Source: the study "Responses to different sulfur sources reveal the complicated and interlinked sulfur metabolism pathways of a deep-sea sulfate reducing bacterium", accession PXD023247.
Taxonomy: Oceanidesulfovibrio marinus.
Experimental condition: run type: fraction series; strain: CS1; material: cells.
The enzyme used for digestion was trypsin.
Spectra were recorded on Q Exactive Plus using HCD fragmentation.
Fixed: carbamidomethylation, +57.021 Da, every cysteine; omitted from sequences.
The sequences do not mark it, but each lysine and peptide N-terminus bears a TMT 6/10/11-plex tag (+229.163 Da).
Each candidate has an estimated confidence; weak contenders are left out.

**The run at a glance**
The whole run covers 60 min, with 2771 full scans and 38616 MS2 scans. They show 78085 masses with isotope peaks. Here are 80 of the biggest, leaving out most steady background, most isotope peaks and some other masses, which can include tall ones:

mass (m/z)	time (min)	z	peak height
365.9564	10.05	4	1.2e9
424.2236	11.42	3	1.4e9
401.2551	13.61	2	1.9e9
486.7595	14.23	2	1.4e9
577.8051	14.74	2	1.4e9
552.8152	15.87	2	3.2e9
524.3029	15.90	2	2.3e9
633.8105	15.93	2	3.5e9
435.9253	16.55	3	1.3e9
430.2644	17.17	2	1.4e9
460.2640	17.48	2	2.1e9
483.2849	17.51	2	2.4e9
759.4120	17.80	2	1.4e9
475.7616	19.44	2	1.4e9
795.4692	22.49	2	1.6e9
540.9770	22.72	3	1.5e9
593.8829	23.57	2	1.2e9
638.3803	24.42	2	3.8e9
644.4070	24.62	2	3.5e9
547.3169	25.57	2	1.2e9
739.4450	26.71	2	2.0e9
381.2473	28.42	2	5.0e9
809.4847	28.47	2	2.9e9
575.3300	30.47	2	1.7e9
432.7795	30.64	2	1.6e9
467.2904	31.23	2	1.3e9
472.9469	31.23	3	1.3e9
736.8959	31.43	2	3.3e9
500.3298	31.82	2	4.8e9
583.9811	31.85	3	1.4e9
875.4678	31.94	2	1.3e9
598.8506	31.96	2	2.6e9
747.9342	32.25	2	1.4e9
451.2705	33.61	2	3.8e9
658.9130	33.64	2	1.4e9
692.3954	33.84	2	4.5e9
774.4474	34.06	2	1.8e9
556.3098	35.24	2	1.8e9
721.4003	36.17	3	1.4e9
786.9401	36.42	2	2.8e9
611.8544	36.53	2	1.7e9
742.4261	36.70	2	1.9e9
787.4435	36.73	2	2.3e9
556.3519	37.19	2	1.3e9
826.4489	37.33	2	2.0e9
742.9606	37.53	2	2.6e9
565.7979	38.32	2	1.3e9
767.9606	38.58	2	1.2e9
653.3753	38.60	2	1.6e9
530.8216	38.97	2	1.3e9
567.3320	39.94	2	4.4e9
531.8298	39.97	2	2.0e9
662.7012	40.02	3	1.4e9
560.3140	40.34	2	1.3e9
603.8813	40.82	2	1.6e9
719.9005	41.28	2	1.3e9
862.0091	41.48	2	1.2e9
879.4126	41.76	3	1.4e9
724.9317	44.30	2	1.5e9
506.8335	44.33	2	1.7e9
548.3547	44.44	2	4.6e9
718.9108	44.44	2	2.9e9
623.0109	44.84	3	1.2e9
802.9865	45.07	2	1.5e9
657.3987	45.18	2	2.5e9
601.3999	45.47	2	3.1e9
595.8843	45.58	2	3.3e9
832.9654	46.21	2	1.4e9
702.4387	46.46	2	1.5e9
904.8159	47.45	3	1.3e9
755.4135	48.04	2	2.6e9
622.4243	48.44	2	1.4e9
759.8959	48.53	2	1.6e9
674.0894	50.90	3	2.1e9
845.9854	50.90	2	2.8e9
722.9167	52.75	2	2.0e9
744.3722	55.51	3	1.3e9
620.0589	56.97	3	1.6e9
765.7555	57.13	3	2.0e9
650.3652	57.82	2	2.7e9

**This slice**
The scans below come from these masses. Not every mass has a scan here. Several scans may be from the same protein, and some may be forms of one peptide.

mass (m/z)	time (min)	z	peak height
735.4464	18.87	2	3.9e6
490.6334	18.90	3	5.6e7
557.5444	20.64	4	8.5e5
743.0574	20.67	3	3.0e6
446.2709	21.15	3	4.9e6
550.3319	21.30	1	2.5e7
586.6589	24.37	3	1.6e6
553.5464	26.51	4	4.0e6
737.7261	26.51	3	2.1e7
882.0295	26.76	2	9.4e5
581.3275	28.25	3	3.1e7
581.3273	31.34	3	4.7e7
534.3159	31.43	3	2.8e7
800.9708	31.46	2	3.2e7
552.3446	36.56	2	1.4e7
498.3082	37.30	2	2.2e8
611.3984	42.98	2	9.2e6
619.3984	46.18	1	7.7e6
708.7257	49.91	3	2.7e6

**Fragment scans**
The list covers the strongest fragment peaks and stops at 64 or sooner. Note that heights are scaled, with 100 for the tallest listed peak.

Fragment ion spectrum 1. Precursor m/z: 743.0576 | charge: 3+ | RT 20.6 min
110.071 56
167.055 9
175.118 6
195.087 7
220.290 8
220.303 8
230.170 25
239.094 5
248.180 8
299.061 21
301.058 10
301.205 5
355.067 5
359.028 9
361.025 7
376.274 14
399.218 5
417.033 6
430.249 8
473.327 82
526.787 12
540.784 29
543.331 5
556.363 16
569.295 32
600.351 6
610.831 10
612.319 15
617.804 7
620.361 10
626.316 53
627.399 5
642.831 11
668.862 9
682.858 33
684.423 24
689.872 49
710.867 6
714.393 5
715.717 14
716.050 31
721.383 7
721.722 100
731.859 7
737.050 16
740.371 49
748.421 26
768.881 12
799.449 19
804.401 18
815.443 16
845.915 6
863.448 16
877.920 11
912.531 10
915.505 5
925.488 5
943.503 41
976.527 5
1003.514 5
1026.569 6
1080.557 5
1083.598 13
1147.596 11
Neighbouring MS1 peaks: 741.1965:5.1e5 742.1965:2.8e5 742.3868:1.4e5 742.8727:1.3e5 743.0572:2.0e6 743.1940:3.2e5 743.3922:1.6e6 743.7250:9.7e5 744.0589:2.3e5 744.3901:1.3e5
Identified fragments:
y(1) +K 376.274
y(2) +P 473.327
y(3) +M[Oxidation] 620.361
y(5) +GA 748.421
y(6) +D 863.448
y(7) +L 976.527
y(9) +GN 1147.596
y(10)(2+) +H 642.831
b(1) +A 301.205
b(2) +E 430.249
b(3) +L 543.331
b(4) +G 600.351
b(6) +GG 714.393
b(7) +T 815.443
b(8) +Q 943.503
b(9) +H 1080.557
b(9)(2+) 540.784
b(10)(2+) +G 569.295
b(11)(2+) +N 626.316
b(12)(2+) +L 682.858
b(13)(2+) +D 740.371
b(14)(2+) +G 768.881
b(15)(2+) +A 804.401
b(16)(2+) +M[Oxidation] 877.920
y(3)-CH4SO 556.363
y(4)-CH4SO 627.399
y(5)-CH4SO 684.423
y(6)-CH4SO 799.449
y(7)-CH4SO 912.531
y(8)-CH4SO 1026.569
y(9)-CH4SO 1083.598
y(10)-CH4SO(2+) 610.831
b(8)-H2O 925.488
b(11)-NH3(2+) 617.804
b(13)-NH3(2+) 731.859
a(8) 915.505
precursor-CH4SO(3+) 721.722
precursor-H2O(3+) 737.050
HG internal 195.087
immonium H 110.071
cleaved tag 230.170
Best hit: AELGGGTQHGNLDGAM[Oxidation]PK - 0.99

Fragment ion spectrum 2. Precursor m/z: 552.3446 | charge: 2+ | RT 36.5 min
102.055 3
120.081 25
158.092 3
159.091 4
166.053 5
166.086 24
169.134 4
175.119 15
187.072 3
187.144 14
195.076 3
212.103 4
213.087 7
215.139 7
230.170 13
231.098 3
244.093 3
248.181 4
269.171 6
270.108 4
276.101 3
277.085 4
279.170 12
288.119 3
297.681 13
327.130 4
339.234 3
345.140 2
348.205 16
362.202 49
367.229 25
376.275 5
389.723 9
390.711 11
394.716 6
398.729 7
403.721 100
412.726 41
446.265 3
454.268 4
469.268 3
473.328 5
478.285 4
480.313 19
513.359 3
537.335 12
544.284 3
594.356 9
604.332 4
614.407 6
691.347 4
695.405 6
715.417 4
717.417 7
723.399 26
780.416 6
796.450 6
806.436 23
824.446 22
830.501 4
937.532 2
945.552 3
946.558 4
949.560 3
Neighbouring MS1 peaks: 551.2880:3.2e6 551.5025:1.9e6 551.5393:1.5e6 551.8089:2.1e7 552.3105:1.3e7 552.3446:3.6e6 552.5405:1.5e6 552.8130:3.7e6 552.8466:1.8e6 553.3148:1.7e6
Identified fragments:
y(1) +R 175.119
b(4) 604.332
b(5) +I 717.417
b(6) +L 830.501
y(1)-NH3 158.092
cleaved tag 230.170
Best hit: MSGVILVR - 0.70 or another sequence or form - 0.30

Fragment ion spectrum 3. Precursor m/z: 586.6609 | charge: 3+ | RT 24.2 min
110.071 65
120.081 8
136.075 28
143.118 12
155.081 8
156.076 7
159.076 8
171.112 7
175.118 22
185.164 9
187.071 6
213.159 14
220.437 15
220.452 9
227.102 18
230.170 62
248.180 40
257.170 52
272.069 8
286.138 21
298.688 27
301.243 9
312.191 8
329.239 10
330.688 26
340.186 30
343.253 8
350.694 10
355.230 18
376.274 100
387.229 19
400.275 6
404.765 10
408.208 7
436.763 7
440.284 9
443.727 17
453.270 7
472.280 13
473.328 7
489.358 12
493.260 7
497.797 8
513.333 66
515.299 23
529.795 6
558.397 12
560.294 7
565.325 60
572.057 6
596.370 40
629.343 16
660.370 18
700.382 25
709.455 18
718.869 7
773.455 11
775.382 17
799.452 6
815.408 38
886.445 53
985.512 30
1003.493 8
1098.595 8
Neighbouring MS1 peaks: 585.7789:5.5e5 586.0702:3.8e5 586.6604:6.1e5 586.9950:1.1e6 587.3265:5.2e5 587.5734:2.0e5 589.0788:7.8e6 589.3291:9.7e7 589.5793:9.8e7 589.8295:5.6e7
Identified fragments:
y(1) +K 376.274
y(2) +H 513.333
y(2)(2+) 257.170
y(3) +M[Oxidation] 660.370
y(3)(2+) 330.688
y(4) +L 773.455
y(4)(2+) 387.229
y(5)(2+) +V 436.763
y(6)(2+) +A 472.280
y(7)(2+) +N[Deamidated] 529.795
b(1) +V 329.239
b(2) +A 400.275
b(3) +D 515.299
b(5) +GG 629.343
b(6) +A 700.382
b(7) +N[Deamidated] 815.408
b(8) +A 886.445
b(9) +V 985.512
b(10) +L 1098.595
y(3)-CH4SO 596.370
y(3)-CH4SO(2+) 298.688
y(4)-CH4SO 709.455
y(4)-CH4SO(2+) 355.230
y(5)-CH4SO(2+) 404.765
y(6)-CH4SO(2+) 440.284
y(7)-CH4SO(2+) 497.797
a(1) 301.243
precursor-CH4SO(3+) 565.325
AV-CO internal 143.118
AD-CO internal 159.076
AV internal 171.112
VL-CO internal 185.164
AD internal 187.071
VL internal 213.159
N[Deamidated]AV internal 286.138
immonium H 110.071
cleaved tag 230.170
Best hit: VADGGAN[Deamidated]AVLM[Oxidation]HK - 0.99

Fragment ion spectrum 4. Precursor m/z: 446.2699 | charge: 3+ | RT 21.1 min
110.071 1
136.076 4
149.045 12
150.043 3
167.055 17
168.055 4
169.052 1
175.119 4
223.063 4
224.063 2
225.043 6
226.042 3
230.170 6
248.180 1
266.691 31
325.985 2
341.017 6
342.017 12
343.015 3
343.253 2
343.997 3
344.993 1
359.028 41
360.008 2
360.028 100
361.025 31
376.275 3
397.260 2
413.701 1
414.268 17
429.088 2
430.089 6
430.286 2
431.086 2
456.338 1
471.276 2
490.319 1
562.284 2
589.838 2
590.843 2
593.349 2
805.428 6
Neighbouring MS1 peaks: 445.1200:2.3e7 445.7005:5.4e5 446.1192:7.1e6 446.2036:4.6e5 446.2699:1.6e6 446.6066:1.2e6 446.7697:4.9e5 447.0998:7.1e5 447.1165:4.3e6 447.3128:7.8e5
Identified fragments:
y(1) +R 175.119
y(2)(2+) +K 266.691
b(1) +L 343.253
b(2) +S 430.286
b(3) +Y 593.349
b(5) +PD 805.428
immonium Y 136.076
cleaved tag 230.170
Best hit: LSYPDKR - 0.90

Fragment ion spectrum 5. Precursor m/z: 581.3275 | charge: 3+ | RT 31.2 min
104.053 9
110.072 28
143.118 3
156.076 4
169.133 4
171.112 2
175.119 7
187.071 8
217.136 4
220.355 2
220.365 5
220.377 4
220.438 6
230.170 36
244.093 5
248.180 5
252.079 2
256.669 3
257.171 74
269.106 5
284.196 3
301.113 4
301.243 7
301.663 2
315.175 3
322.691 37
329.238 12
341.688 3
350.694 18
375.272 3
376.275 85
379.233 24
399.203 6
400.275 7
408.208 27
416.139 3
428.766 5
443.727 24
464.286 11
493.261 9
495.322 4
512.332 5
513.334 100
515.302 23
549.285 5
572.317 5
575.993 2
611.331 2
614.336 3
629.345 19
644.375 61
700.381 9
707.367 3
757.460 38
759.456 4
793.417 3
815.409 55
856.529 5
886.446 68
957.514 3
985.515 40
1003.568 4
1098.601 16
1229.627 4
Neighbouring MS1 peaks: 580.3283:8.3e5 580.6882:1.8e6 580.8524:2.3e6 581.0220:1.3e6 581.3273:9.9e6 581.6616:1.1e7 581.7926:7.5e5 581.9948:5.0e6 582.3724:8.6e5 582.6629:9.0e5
Compared with scan 3, the neutral mass is about 16.00 Da lighter. Recurring here: scan 3's b(6), b(7), b(8), b(9), b(10), y(1), y(2) and y(2)(2+). Shifted by that mass, divided by the ion's charge: that scan's y(3) to 644.375, y(3)(2+) to 322.691, y(4) to 757.460, y(4)(2+) to 379.233, y(5)(2+) to 428.766.
Identified fragments:
y(1) +K 376.275
y(2) +H 513.334
y(2)(2+) 257.171
y(3) +M 644.375
y(3)(2+) 322.691
y(4) +L 757.460
y(4)(2+) 379.233
y(5) +V 856.529
y(5)(2+) 428.766
y(6)(2+) +A 464.286
y(10)(2+) 614.336
y(12)(2+) +AD 707.367
b(1) +V 329.238
b(2) +A 400.275
b(3) +D 515.302
b(5) +GG 629.345
b(6) +A 700.381
b(7) +N[Deamidated] 815.409
b(8) +A 886.446
b(9) +V 985.515
b(10) +L 1098.601
b(11) +M 1229.627
y(2)-H2O 495.322
b(5)-H2O 611.331
a(1) 301.243
a(9) 957.514
AV-CO internal 143.118
AV internal 171.112
AD internal 187.071
ADG internal 244.093
MH internal 269.106
AVL internal 284.196
ADGG internal 301.113
immonium M 104.053
immonium H 110.072
cleaved tag 230.170
Best hit: VADGGAN[Deamidated]AVLMHK - 0.99

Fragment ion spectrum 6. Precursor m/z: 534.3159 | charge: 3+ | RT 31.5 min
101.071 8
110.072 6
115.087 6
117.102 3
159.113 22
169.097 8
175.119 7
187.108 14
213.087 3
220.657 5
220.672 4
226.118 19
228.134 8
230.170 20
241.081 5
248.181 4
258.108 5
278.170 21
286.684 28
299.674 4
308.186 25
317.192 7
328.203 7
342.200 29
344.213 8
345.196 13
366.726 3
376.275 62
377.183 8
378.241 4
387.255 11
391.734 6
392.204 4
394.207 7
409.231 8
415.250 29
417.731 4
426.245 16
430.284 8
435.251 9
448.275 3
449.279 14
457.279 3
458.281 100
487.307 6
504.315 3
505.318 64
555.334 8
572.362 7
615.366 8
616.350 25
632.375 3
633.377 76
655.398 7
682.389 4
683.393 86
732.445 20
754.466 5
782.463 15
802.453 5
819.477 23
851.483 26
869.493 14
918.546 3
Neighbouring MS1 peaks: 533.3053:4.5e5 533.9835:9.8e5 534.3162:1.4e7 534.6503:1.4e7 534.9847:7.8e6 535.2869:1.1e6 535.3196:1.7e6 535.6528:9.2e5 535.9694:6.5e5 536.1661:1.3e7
Identified fragments:
y(1) +K 376.275
y(2) +E 505.318
y(3) +Q 633.377
y(3)(2+) 317.192
y(4) +V 732.445
y(4)(2+) 366.726
y(5) +S 819.477
y(6) +V 918.546
b(1) +D 345.196
b(2) +I 458.281
b(3) +P 555.334
b(4) +Q 683.393
b(5) +V 782.463
b(6) +S 869.493
y(2)-H2O 487.307
y(3)-H2O 615.366
y(3)-NH3 616.350
y(3)-H2O(2+) 308.186
y(5)-NH3 802.453
b(6)-H2O 851.483
a(2) 430.284
a(4) 655.398
a(5) 754.466
VS-CO internal 159.113
VS-H2O internal 169.097
VS internal 187.108
PQ internal 226.118
QV internal 228.134
QE internal 258.108
immonium Q 101.071
cleaved tag 230.170
Best hit: DIPQVSVQEK - 0.99

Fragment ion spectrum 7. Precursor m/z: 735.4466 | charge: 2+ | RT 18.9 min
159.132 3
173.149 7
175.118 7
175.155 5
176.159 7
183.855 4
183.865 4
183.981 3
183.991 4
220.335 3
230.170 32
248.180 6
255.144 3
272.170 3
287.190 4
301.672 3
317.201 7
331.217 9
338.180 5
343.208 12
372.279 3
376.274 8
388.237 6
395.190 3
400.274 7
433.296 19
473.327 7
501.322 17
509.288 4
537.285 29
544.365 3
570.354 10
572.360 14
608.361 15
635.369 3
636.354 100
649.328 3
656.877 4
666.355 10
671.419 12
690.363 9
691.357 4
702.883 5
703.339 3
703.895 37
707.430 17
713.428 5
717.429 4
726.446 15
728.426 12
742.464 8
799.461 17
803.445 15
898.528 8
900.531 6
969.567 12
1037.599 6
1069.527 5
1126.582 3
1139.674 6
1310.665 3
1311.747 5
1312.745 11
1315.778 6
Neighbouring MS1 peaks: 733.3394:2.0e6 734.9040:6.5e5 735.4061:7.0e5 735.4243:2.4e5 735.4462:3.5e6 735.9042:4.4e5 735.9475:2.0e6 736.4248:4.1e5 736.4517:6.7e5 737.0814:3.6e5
Identified fragments:
y(1) +K 376.274
y(2) +G 433.296
y(3) +H 570.354
y(5) +GT 728.426
y(6) +A 799.461
y(7) +V 898.528
y(8) +A 969.567
y(10) +GI 1139.674
b(1) +T 331.217
b(2) +G 388.237
b(3) +I 501.322
b(4) +A 572.360
b(6) +VA 742.464
b(8) +GT 900.531
b(9) +H 1037.599
a(3) 473.327
a(4) 544.365
cleaved tag 230.170
Best hit: TGIAVAGTHGK - 0.99
Apparently also in the isolation window: SSTGQLPPEAPR (2+, m/z 734.90): y(1) 175.118, y(2) 272.170, y(3) 343.208, y(6) 666.355, b(5) 690.363, b(6) 803.445

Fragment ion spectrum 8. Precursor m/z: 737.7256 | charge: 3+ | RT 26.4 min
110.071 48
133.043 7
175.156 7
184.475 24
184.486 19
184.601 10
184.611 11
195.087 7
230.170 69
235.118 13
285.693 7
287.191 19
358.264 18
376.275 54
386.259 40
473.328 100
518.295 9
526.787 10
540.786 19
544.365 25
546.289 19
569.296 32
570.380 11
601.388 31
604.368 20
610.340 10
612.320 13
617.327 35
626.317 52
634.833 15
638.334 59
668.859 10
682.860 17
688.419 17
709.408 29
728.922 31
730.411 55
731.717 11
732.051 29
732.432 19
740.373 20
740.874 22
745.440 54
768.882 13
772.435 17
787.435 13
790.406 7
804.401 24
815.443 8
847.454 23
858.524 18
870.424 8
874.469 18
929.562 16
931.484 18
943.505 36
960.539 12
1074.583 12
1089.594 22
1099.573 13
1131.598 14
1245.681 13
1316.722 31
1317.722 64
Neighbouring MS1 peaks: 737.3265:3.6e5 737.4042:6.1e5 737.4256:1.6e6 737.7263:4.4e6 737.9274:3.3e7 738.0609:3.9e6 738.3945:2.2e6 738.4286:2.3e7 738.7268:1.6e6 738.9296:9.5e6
Compared with scan 1, this peptide measures about 16.00 Da lighter. Recurring here: that scan's b(10)(2+), b(11)(2+), b(12)(2+), b(13)(2+), b(14)(2+), b(15)(2+), y(1) and y(2). Moved by the same mass: scan 1's y(3) to 604.368, y(5) to 732.432, y(6) to 847.454, y(7) to 960.539, y(9) to 1131.598.
Identified fragments:
y(1) +K 376.275
y(2) +P 473.328
y(3) +M 604.368
y(5) +GA 732.432
y(6) +D 847.454
y(7) +L 960.539
y(8) +N 1074.583
y(9) +G 1131.598
y(10)(2+) +H 634.833
b(7) 815.443
b(8) +Q 943.505
b(9)(2+) +H 540.786
b(10)(2+) +G 569.296
b(11)(2+) +N 626.317
b(12)(2+) +L 682.860
b(13)(2+) +D 740.373
b(14)(2+) +G 768.882
b(15)(2+) +A 804.401
y(1)-H2O 358.264
y(12)-NH3(2+) 740.874
precursor-H2O(3+) 731.717
precursor-NH3(3+) 732.051
immonium H 110.071
cleaved tag 230.170
Best hit: AELGGGTQHGNLDGAMPK - 0.99

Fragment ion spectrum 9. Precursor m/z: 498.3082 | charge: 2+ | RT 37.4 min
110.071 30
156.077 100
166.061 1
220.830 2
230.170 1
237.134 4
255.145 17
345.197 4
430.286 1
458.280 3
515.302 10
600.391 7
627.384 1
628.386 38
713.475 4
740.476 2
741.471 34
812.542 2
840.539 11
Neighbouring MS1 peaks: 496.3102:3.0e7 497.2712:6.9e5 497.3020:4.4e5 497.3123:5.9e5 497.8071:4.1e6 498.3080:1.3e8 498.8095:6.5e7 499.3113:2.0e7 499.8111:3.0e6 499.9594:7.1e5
Identified fragments:
y(1) +H 156.077
y(2) +V 255.145
b(1) +D 345.197
b(2) +I 458.280
b(3) +G 515.302
b(4) +L 628.386
b(5) +I 741.471
b(6) +V 840.539
y(2)-H2O 237.134
a(2) 430.286
a(4) 600.391
a(5) 713.475
a(6) 812.542
immonium H 110.071
cleaved tag 230.170
Best hit: DIGLIVH - 0.99

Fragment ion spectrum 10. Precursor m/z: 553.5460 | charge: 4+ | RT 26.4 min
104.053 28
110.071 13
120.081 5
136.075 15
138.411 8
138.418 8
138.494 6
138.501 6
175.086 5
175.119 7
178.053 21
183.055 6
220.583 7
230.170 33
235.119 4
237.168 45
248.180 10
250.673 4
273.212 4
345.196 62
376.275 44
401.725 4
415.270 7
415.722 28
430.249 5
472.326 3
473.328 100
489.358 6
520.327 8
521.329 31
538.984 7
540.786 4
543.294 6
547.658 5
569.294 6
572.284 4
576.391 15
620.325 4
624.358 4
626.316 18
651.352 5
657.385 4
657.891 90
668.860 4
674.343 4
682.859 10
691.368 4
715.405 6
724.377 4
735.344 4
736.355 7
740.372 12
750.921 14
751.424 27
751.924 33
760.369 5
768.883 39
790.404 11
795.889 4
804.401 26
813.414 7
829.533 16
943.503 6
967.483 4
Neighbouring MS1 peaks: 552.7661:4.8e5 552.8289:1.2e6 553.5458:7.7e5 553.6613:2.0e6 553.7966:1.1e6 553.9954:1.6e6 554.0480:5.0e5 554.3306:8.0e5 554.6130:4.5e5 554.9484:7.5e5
Same neutral mass as scan 8, in a different charge state and at about the same time. Shared peaks include that scan's b(10)(2+), b(11)(2+), b(12)(2+), b(13)(2+), b(14)(2+), b(15)(2+), y(1) and y(2).
Identified fragments:
y(1) +K 376.275
y(2) +P 473.328
y(2)(2+) 237.168
b(2) +AE 430.249
b(8) 943.503
b(9)(2+) +H 540.786
b(10)(2+) +G 569.294
b(11)(2+) +N 626.316
b(12)(2+) +L 682.859
b(13)(2+) +D 740.372
b(14)(2+) +G 768.883
b(15)(2+) +A 804.401
y(5)-NH3 715.405
b(12)-NH3(2+) 674.343
b(14)-NH3(2+) 760.369
b(15)-NH3(2+) 795.889
a(1) 273.212
immonium M 104.053
immonium H 110.071
cleaved tag 230.170
Best hit: AELGGGTQHGNLDGAMPK - 0.99

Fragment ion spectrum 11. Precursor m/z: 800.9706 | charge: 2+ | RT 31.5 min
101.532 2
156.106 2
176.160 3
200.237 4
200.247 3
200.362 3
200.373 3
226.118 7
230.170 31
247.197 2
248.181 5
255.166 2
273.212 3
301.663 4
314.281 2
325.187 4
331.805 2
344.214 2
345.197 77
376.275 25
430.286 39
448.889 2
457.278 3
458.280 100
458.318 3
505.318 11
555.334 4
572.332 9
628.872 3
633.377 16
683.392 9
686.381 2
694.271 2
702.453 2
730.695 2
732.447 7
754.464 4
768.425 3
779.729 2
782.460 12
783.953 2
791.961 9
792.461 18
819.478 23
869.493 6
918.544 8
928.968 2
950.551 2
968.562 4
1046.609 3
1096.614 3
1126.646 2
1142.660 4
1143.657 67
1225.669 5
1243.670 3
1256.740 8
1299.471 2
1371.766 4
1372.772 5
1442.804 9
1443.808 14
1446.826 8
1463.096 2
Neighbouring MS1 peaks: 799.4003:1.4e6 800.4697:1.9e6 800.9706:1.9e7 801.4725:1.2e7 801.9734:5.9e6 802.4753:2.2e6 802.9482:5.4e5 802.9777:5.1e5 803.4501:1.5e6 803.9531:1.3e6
The same neutral mass as scan 6, in a different charge state and at about the same time. The peaks in common include that scan's b(5), b(6), y(1), y(2), y(3), y(4), y(5) and y(6).
Identified fragments:
y(1) +K 376.275
y(2) +E 505.318
y(3) +Q 633.377
y(4) +V 732.447
y(5) +S 819.478
y(6) +V 918.544
y(7) +Q 1046.609
y(8) +P 1143.657
y(8)(2+) 572.332
y(9) +I 1256.740
y(9)(2+) 628.872
b(1) +D 345.197
b(2) +I 458.280
b(3) +P 555.334
b(4) +Q 683.392
b(5) +V 782.460
b(6) +S 869.493
b(7) +V 968.562
b(8) +Q 1096.614
b(9) +E 1225.669
b(7)-H2O 950.551
a(2) 430.286
a(5) 754.464
precursor-H2O(2+) 791.961
precursor-NH3(2+) 792.461
PQ internal 226.118
PQV internal 325.187
cleaved tag 230.170
Best hit: DIPQVSVQEK - 0.99

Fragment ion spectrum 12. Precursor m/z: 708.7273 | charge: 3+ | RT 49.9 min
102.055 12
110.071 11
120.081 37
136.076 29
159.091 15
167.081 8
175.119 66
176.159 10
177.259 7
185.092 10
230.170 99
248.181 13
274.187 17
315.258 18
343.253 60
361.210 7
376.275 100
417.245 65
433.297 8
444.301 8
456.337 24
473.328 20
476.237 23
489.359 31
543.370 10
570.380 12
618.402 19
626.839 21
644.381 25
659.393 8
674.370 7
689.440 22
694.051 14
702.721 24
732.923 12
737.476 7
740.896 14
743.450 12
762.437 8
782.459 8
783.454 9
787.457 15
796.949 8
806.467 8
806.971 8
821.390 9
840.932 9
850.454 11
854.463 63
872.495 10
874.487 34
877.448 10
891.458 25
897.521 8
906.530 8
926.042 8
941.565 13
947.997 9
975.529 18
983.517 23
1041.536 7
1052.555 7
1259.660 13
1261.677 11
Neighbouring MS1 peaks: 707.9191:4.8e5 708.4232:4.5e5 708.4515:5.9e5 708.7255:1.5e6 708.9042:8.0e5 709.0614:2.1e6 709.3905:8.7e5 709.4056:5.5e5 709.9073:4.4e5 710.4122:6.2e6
Identified fragments: no assignments
Best hit: no confident match

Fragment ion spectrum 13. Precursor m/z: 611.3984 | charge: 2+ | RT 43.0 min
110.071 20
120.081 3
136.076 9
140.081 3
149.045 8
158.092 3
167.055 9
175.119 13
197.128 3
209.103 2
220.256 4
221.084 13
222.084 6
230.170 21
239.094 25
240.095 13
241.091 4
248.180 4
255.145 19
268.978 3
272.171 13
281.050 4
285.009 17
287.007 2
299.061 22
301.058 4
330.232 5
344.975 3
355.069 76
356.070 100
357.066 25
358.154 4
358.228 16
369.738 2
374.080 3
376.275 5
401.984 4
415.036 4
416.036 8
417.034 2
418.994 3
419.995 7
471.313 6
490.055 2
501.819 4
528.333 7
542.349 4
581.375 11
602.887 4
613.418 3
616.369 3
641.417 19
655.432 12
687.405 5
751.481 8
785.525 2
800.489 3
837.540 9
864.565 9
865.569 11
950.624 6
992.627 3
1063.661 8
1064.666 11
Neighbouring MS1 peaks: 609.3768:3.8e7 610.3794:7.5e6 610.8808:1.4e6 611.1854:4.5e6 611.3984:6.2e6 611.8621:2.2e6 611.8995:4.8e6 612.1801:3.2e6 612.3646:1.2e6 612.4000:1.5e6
Identified fragments:
y(1) +R 175.119
y(2) +P 272.171
y(5) +PVI 581.375
y(7) +GI 751.481
y(8) +L 864.565
b(1) +Q 358.228
b(2) +L 471.313
b(3) +G 528.333
b(4) +I 641.417
b(6) +PV 837.540
b(7) +I 950.624
y(1)-NH3 158.092
y(2)-NH3 255.145
a(1) 330.232
a(4) 613.418
precursor-NH3(2+) 602.887
cleaved tag 230.170
Best hit: QLGIPVIPR - 0.99

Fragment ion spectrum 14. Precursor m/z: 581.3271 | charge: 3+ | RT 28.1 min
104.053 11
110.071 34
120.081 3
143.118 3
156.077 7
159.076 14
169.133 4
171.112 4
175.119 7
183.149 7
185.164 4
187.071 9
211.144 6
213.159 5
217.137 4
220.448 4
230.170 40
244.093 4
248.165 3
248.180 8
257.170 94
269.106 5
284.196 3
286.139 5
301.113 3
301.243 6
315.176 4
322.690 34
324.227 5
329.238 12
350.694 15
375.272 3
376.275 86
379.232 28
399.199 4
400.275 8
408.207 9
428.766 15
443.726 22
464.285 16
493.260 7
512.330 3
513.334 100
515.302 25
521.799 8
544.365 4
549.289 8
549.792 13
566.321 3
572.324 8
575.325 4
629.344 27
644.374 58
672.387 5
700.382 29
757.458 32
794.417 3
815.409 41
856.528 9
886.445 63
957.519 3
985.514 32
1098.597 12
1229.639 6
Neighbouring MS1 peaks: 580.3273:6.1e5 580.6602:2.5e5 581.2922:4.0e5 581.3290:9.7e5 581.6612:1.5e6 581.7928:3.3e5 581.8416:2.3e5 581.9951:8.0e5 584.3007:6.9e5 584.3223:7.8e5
The same precursor as scan 5, but 3 min earlier. Recurring here: scan 5's y(2)(2+), y(3), y(3)(2+), y(4), y(4)(2+), y(5), y(5)(2+) and y(6)(2+).
Identified fragments:
y(1) +K 376.275
y(2) +H 513.334
y(2)(2+) 257.170
y(3) +M 644.374
y(3)(2+) 322.690
y(4) +L 757.458
y(4)(2+) 379.232
y(5) +V 856.528
y(5)(2+) 428.766
y(6)(2+) +A 464.285
y(7)(2+) +N[Deamidated] 521.799
b(1) +V 329.238
b(2) +A 400.275
b(3) +D 515.302
b(4) +G 572.324
b(5) +G 629.344
b(6) +A 700.382
b(7) +N[Deamidated] 815.409
b(8) +A 886.445
b(9) +V 985.514
b(10) +L 1098.597
b(11) +M 1229.639
a(1) 301.243
a(6) 672.387
a(9) 957.519
precursor-H2O(3+) 575.325
AV-CO internal 143.118
AD-CO internal 159.076
AV internal 171.112
VL-CO internal 185.164
AD internal 187.071
VL internal 213.159
ADG internal 244.093
MH internal 269.106
AVL internal 284.196
N[Deamidated]AV internal 286.139
ADGG internal 301.113
immonium M 104.053
immonium H 110.071
cleaved tag 230.170
Best hit: VADGGAN[Deamidated]AVLMHK - 0.99

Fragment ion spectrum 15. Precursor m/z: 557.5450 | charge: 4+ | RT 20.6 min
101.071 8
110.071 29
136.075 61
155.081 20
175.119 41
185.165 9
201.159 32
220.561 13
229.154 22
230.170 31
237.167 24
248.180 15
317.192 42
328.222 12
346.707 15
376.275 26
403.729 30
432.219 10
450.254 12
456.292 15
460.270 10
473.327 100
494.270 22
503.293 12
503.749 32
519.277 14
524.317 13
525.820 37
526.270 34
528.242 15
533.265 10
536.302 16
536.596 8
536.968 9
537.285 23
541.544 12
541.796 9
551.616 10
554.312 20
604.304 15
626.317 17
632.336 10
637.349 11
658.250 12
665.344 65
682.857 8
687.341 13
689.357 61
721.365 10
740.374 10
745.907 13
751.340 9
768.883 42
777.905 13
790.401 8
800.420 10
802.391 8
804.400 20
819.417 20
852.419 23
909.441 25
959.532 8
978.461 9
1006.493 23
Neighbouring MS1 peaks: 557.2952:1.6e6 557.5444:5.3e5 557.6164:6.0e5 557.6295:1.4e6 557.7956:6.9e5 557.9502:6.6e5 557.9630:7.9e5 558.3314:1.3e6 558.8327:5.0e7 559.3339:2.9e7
The same neutral mass as scan 1, in a different charge state and at about the same time. The peaks in common include that scan's b(11)(2+), b(12)(2+), b(13)(2+), b(14)(2+), b(15)(2+), y(1) and y(2).
Identified fragments:
y(1) +K 376.275
y(2) +P 473.327
y(2)(2+) 237.167
b(11)(2+) 626.317
b(12)(2+) +L 682.857
b(13)(2+) +D 740.374
b(14)(2+) +G 768.883
b(15)(2+) +A 804.400
precursor-CH4SO(4+) 541.544
immonium Q 101.071
immonium H 110.071
cleaved tag 230.170
precursor-CH4SO(4+) isotope 541.796
Best hit: AELGGGTQHGNLDGAM[Oxidation]PK - 0.90
Apparently also in the isolation window: YGSQPGYGENTLR (3+, m/z 557.62): y(1) 175.119, b(2) 450.254, y(4) 503.293, b(3) 537.285, y(5) 632.336, b(4) 665.344, y(6) 689.357, b(6) 819.417, y(7) 852.419, y(8) 909.441, y(9) 1006.493

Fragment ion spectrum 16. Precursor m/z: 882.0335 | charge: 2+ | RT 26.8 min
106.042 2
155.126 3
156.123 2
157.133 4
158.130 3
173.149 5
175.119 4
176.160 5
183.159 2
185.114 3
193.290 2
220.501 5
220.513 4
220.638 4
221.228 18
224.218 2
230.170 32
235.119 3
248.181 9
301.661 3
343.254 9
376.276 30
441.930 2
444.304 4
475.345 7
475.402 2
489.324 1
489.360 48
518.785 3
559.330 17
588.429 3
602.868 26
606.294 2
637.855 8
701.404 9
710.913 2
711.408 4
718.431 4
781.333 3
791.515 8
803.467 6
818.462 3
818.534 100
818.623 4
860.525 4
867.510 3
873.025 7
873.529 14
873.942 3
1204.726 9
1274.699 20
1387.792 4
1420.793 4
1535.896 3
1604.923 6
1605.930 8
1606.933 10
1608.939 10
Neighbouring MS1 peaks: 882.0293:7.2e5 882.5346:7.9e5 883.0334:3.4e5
Identified fragments:
y(1) +K 376.276
y(2) +L 489.360
y(4) +ND 718.431
y(6) +KE 1204.726
y(6)(2+) 602.868
y(8) +TD 1420.793
y(8)(2+) 710.913
b(1) +L 343.254
b(2) +T 444.304
b(3) +D 559.330
b(7) 1274.699
b(7)(2+) 637.855
b(8) +L 1387.792
y(4)-NH3 701.404
precursor-H2O(2+) 873.025
cleaved tag 230.170
Best hit: LTDKENDLK - 0.70 or another sequence or form - 0.30

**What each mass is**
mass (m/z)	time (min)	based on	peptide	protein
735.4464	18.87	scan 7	TGIAVAGTHGK	murC
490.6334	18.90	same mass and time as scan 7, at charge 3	TGIAVAGTHGK	murC
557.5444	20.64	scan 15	AELGGGTQHGNLDGAM[Oxidation]PK	Uncharacterized protein (A0A6P1ZH86)
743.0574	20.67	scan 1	AELGGGTQHGNLDGAM[Oxidation]PK	Uncharacterized protein (A0A6P1ZH86)
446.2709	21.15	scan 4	LSYPDKR	murC
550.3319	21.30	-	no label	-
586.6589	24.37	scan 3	VADGGAN[Deamidated]AVLM[Oxidation]HK	2-amino-3,7-dideoxy-D-threo-hept-6-ulosonate synthase (A0A6P1ZNY8)
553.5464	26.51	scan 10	AELGGGTQHGNLDGAMPK	Uncharacterized protein (A0A6P1ZH86)
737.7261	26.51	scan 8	AELGGGTQHGNLDGAMPK	Uncharacterized protein (A0A6P1ZH86)
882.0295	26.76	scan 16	LTDKENDLK (uncertain)	Uncharacterized protein (A0A6P1ZH86), if the peptide is right
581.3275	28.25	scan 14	VADGGAN[Deamidated]AVLMHK	2-amino-3,7-dideoxy-D-threo-hept-6-ulosonate synthase (A0A6P1ZNY8)
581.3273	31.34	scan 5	VADGGAN[Deamidated]AVLMHK	2-amino-3,7-dideoxy-D-threo-hept-6-ulosonate synthase (A0A6P1ZNY8)
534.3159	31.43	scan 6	DIPQVSVQEK	Uncharacterized protein (A0A6P1ZH86)
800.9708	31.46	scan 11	DIPQVSVQEK	Uncharacterized protein (A0A6P1ZH86)
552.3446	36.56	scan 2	MSGVILVR (uncertain)	Uncharacterized protein (A0A6P1ZH86), if the peptide is right
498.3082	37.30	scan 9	DIGLIVH	2-amino-3,7-dideoxy-D-threo-hept-6-ulosonate synthase (A0A6P1ZNY8)
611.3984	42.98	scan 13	QLGIPVIPR	murC
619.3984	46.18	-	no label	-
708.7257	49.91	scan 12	no label	-

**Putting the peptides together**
- Scans 1, 6, 8, 10, 11 and 15: 2 peptides of Uncharacterized protein (DQK91_16265, A0A6P1ZH86). These scans cover residues 523-540 and 557-566 of its 793 residues. Scans 2 and 16 may belong here too.
- Scans 3, 5, 9 and 14: 2 peptides of 2-amino-3,7-dideoxy-D-threo-hept-6-ulosonate synthase (DQK91_05055, A0A6P1ZNY8). These scans cover residues 47-59 and 72-78 of its 268 residues.
- Scans 4, 7 and 13: 3 peptides of UDP-N-acetylmuramate--L-alanine ligase (murC, A0ABX6NFP6). These scans cover residues 87-95, 107-117 and 344-350 of its 454 residues.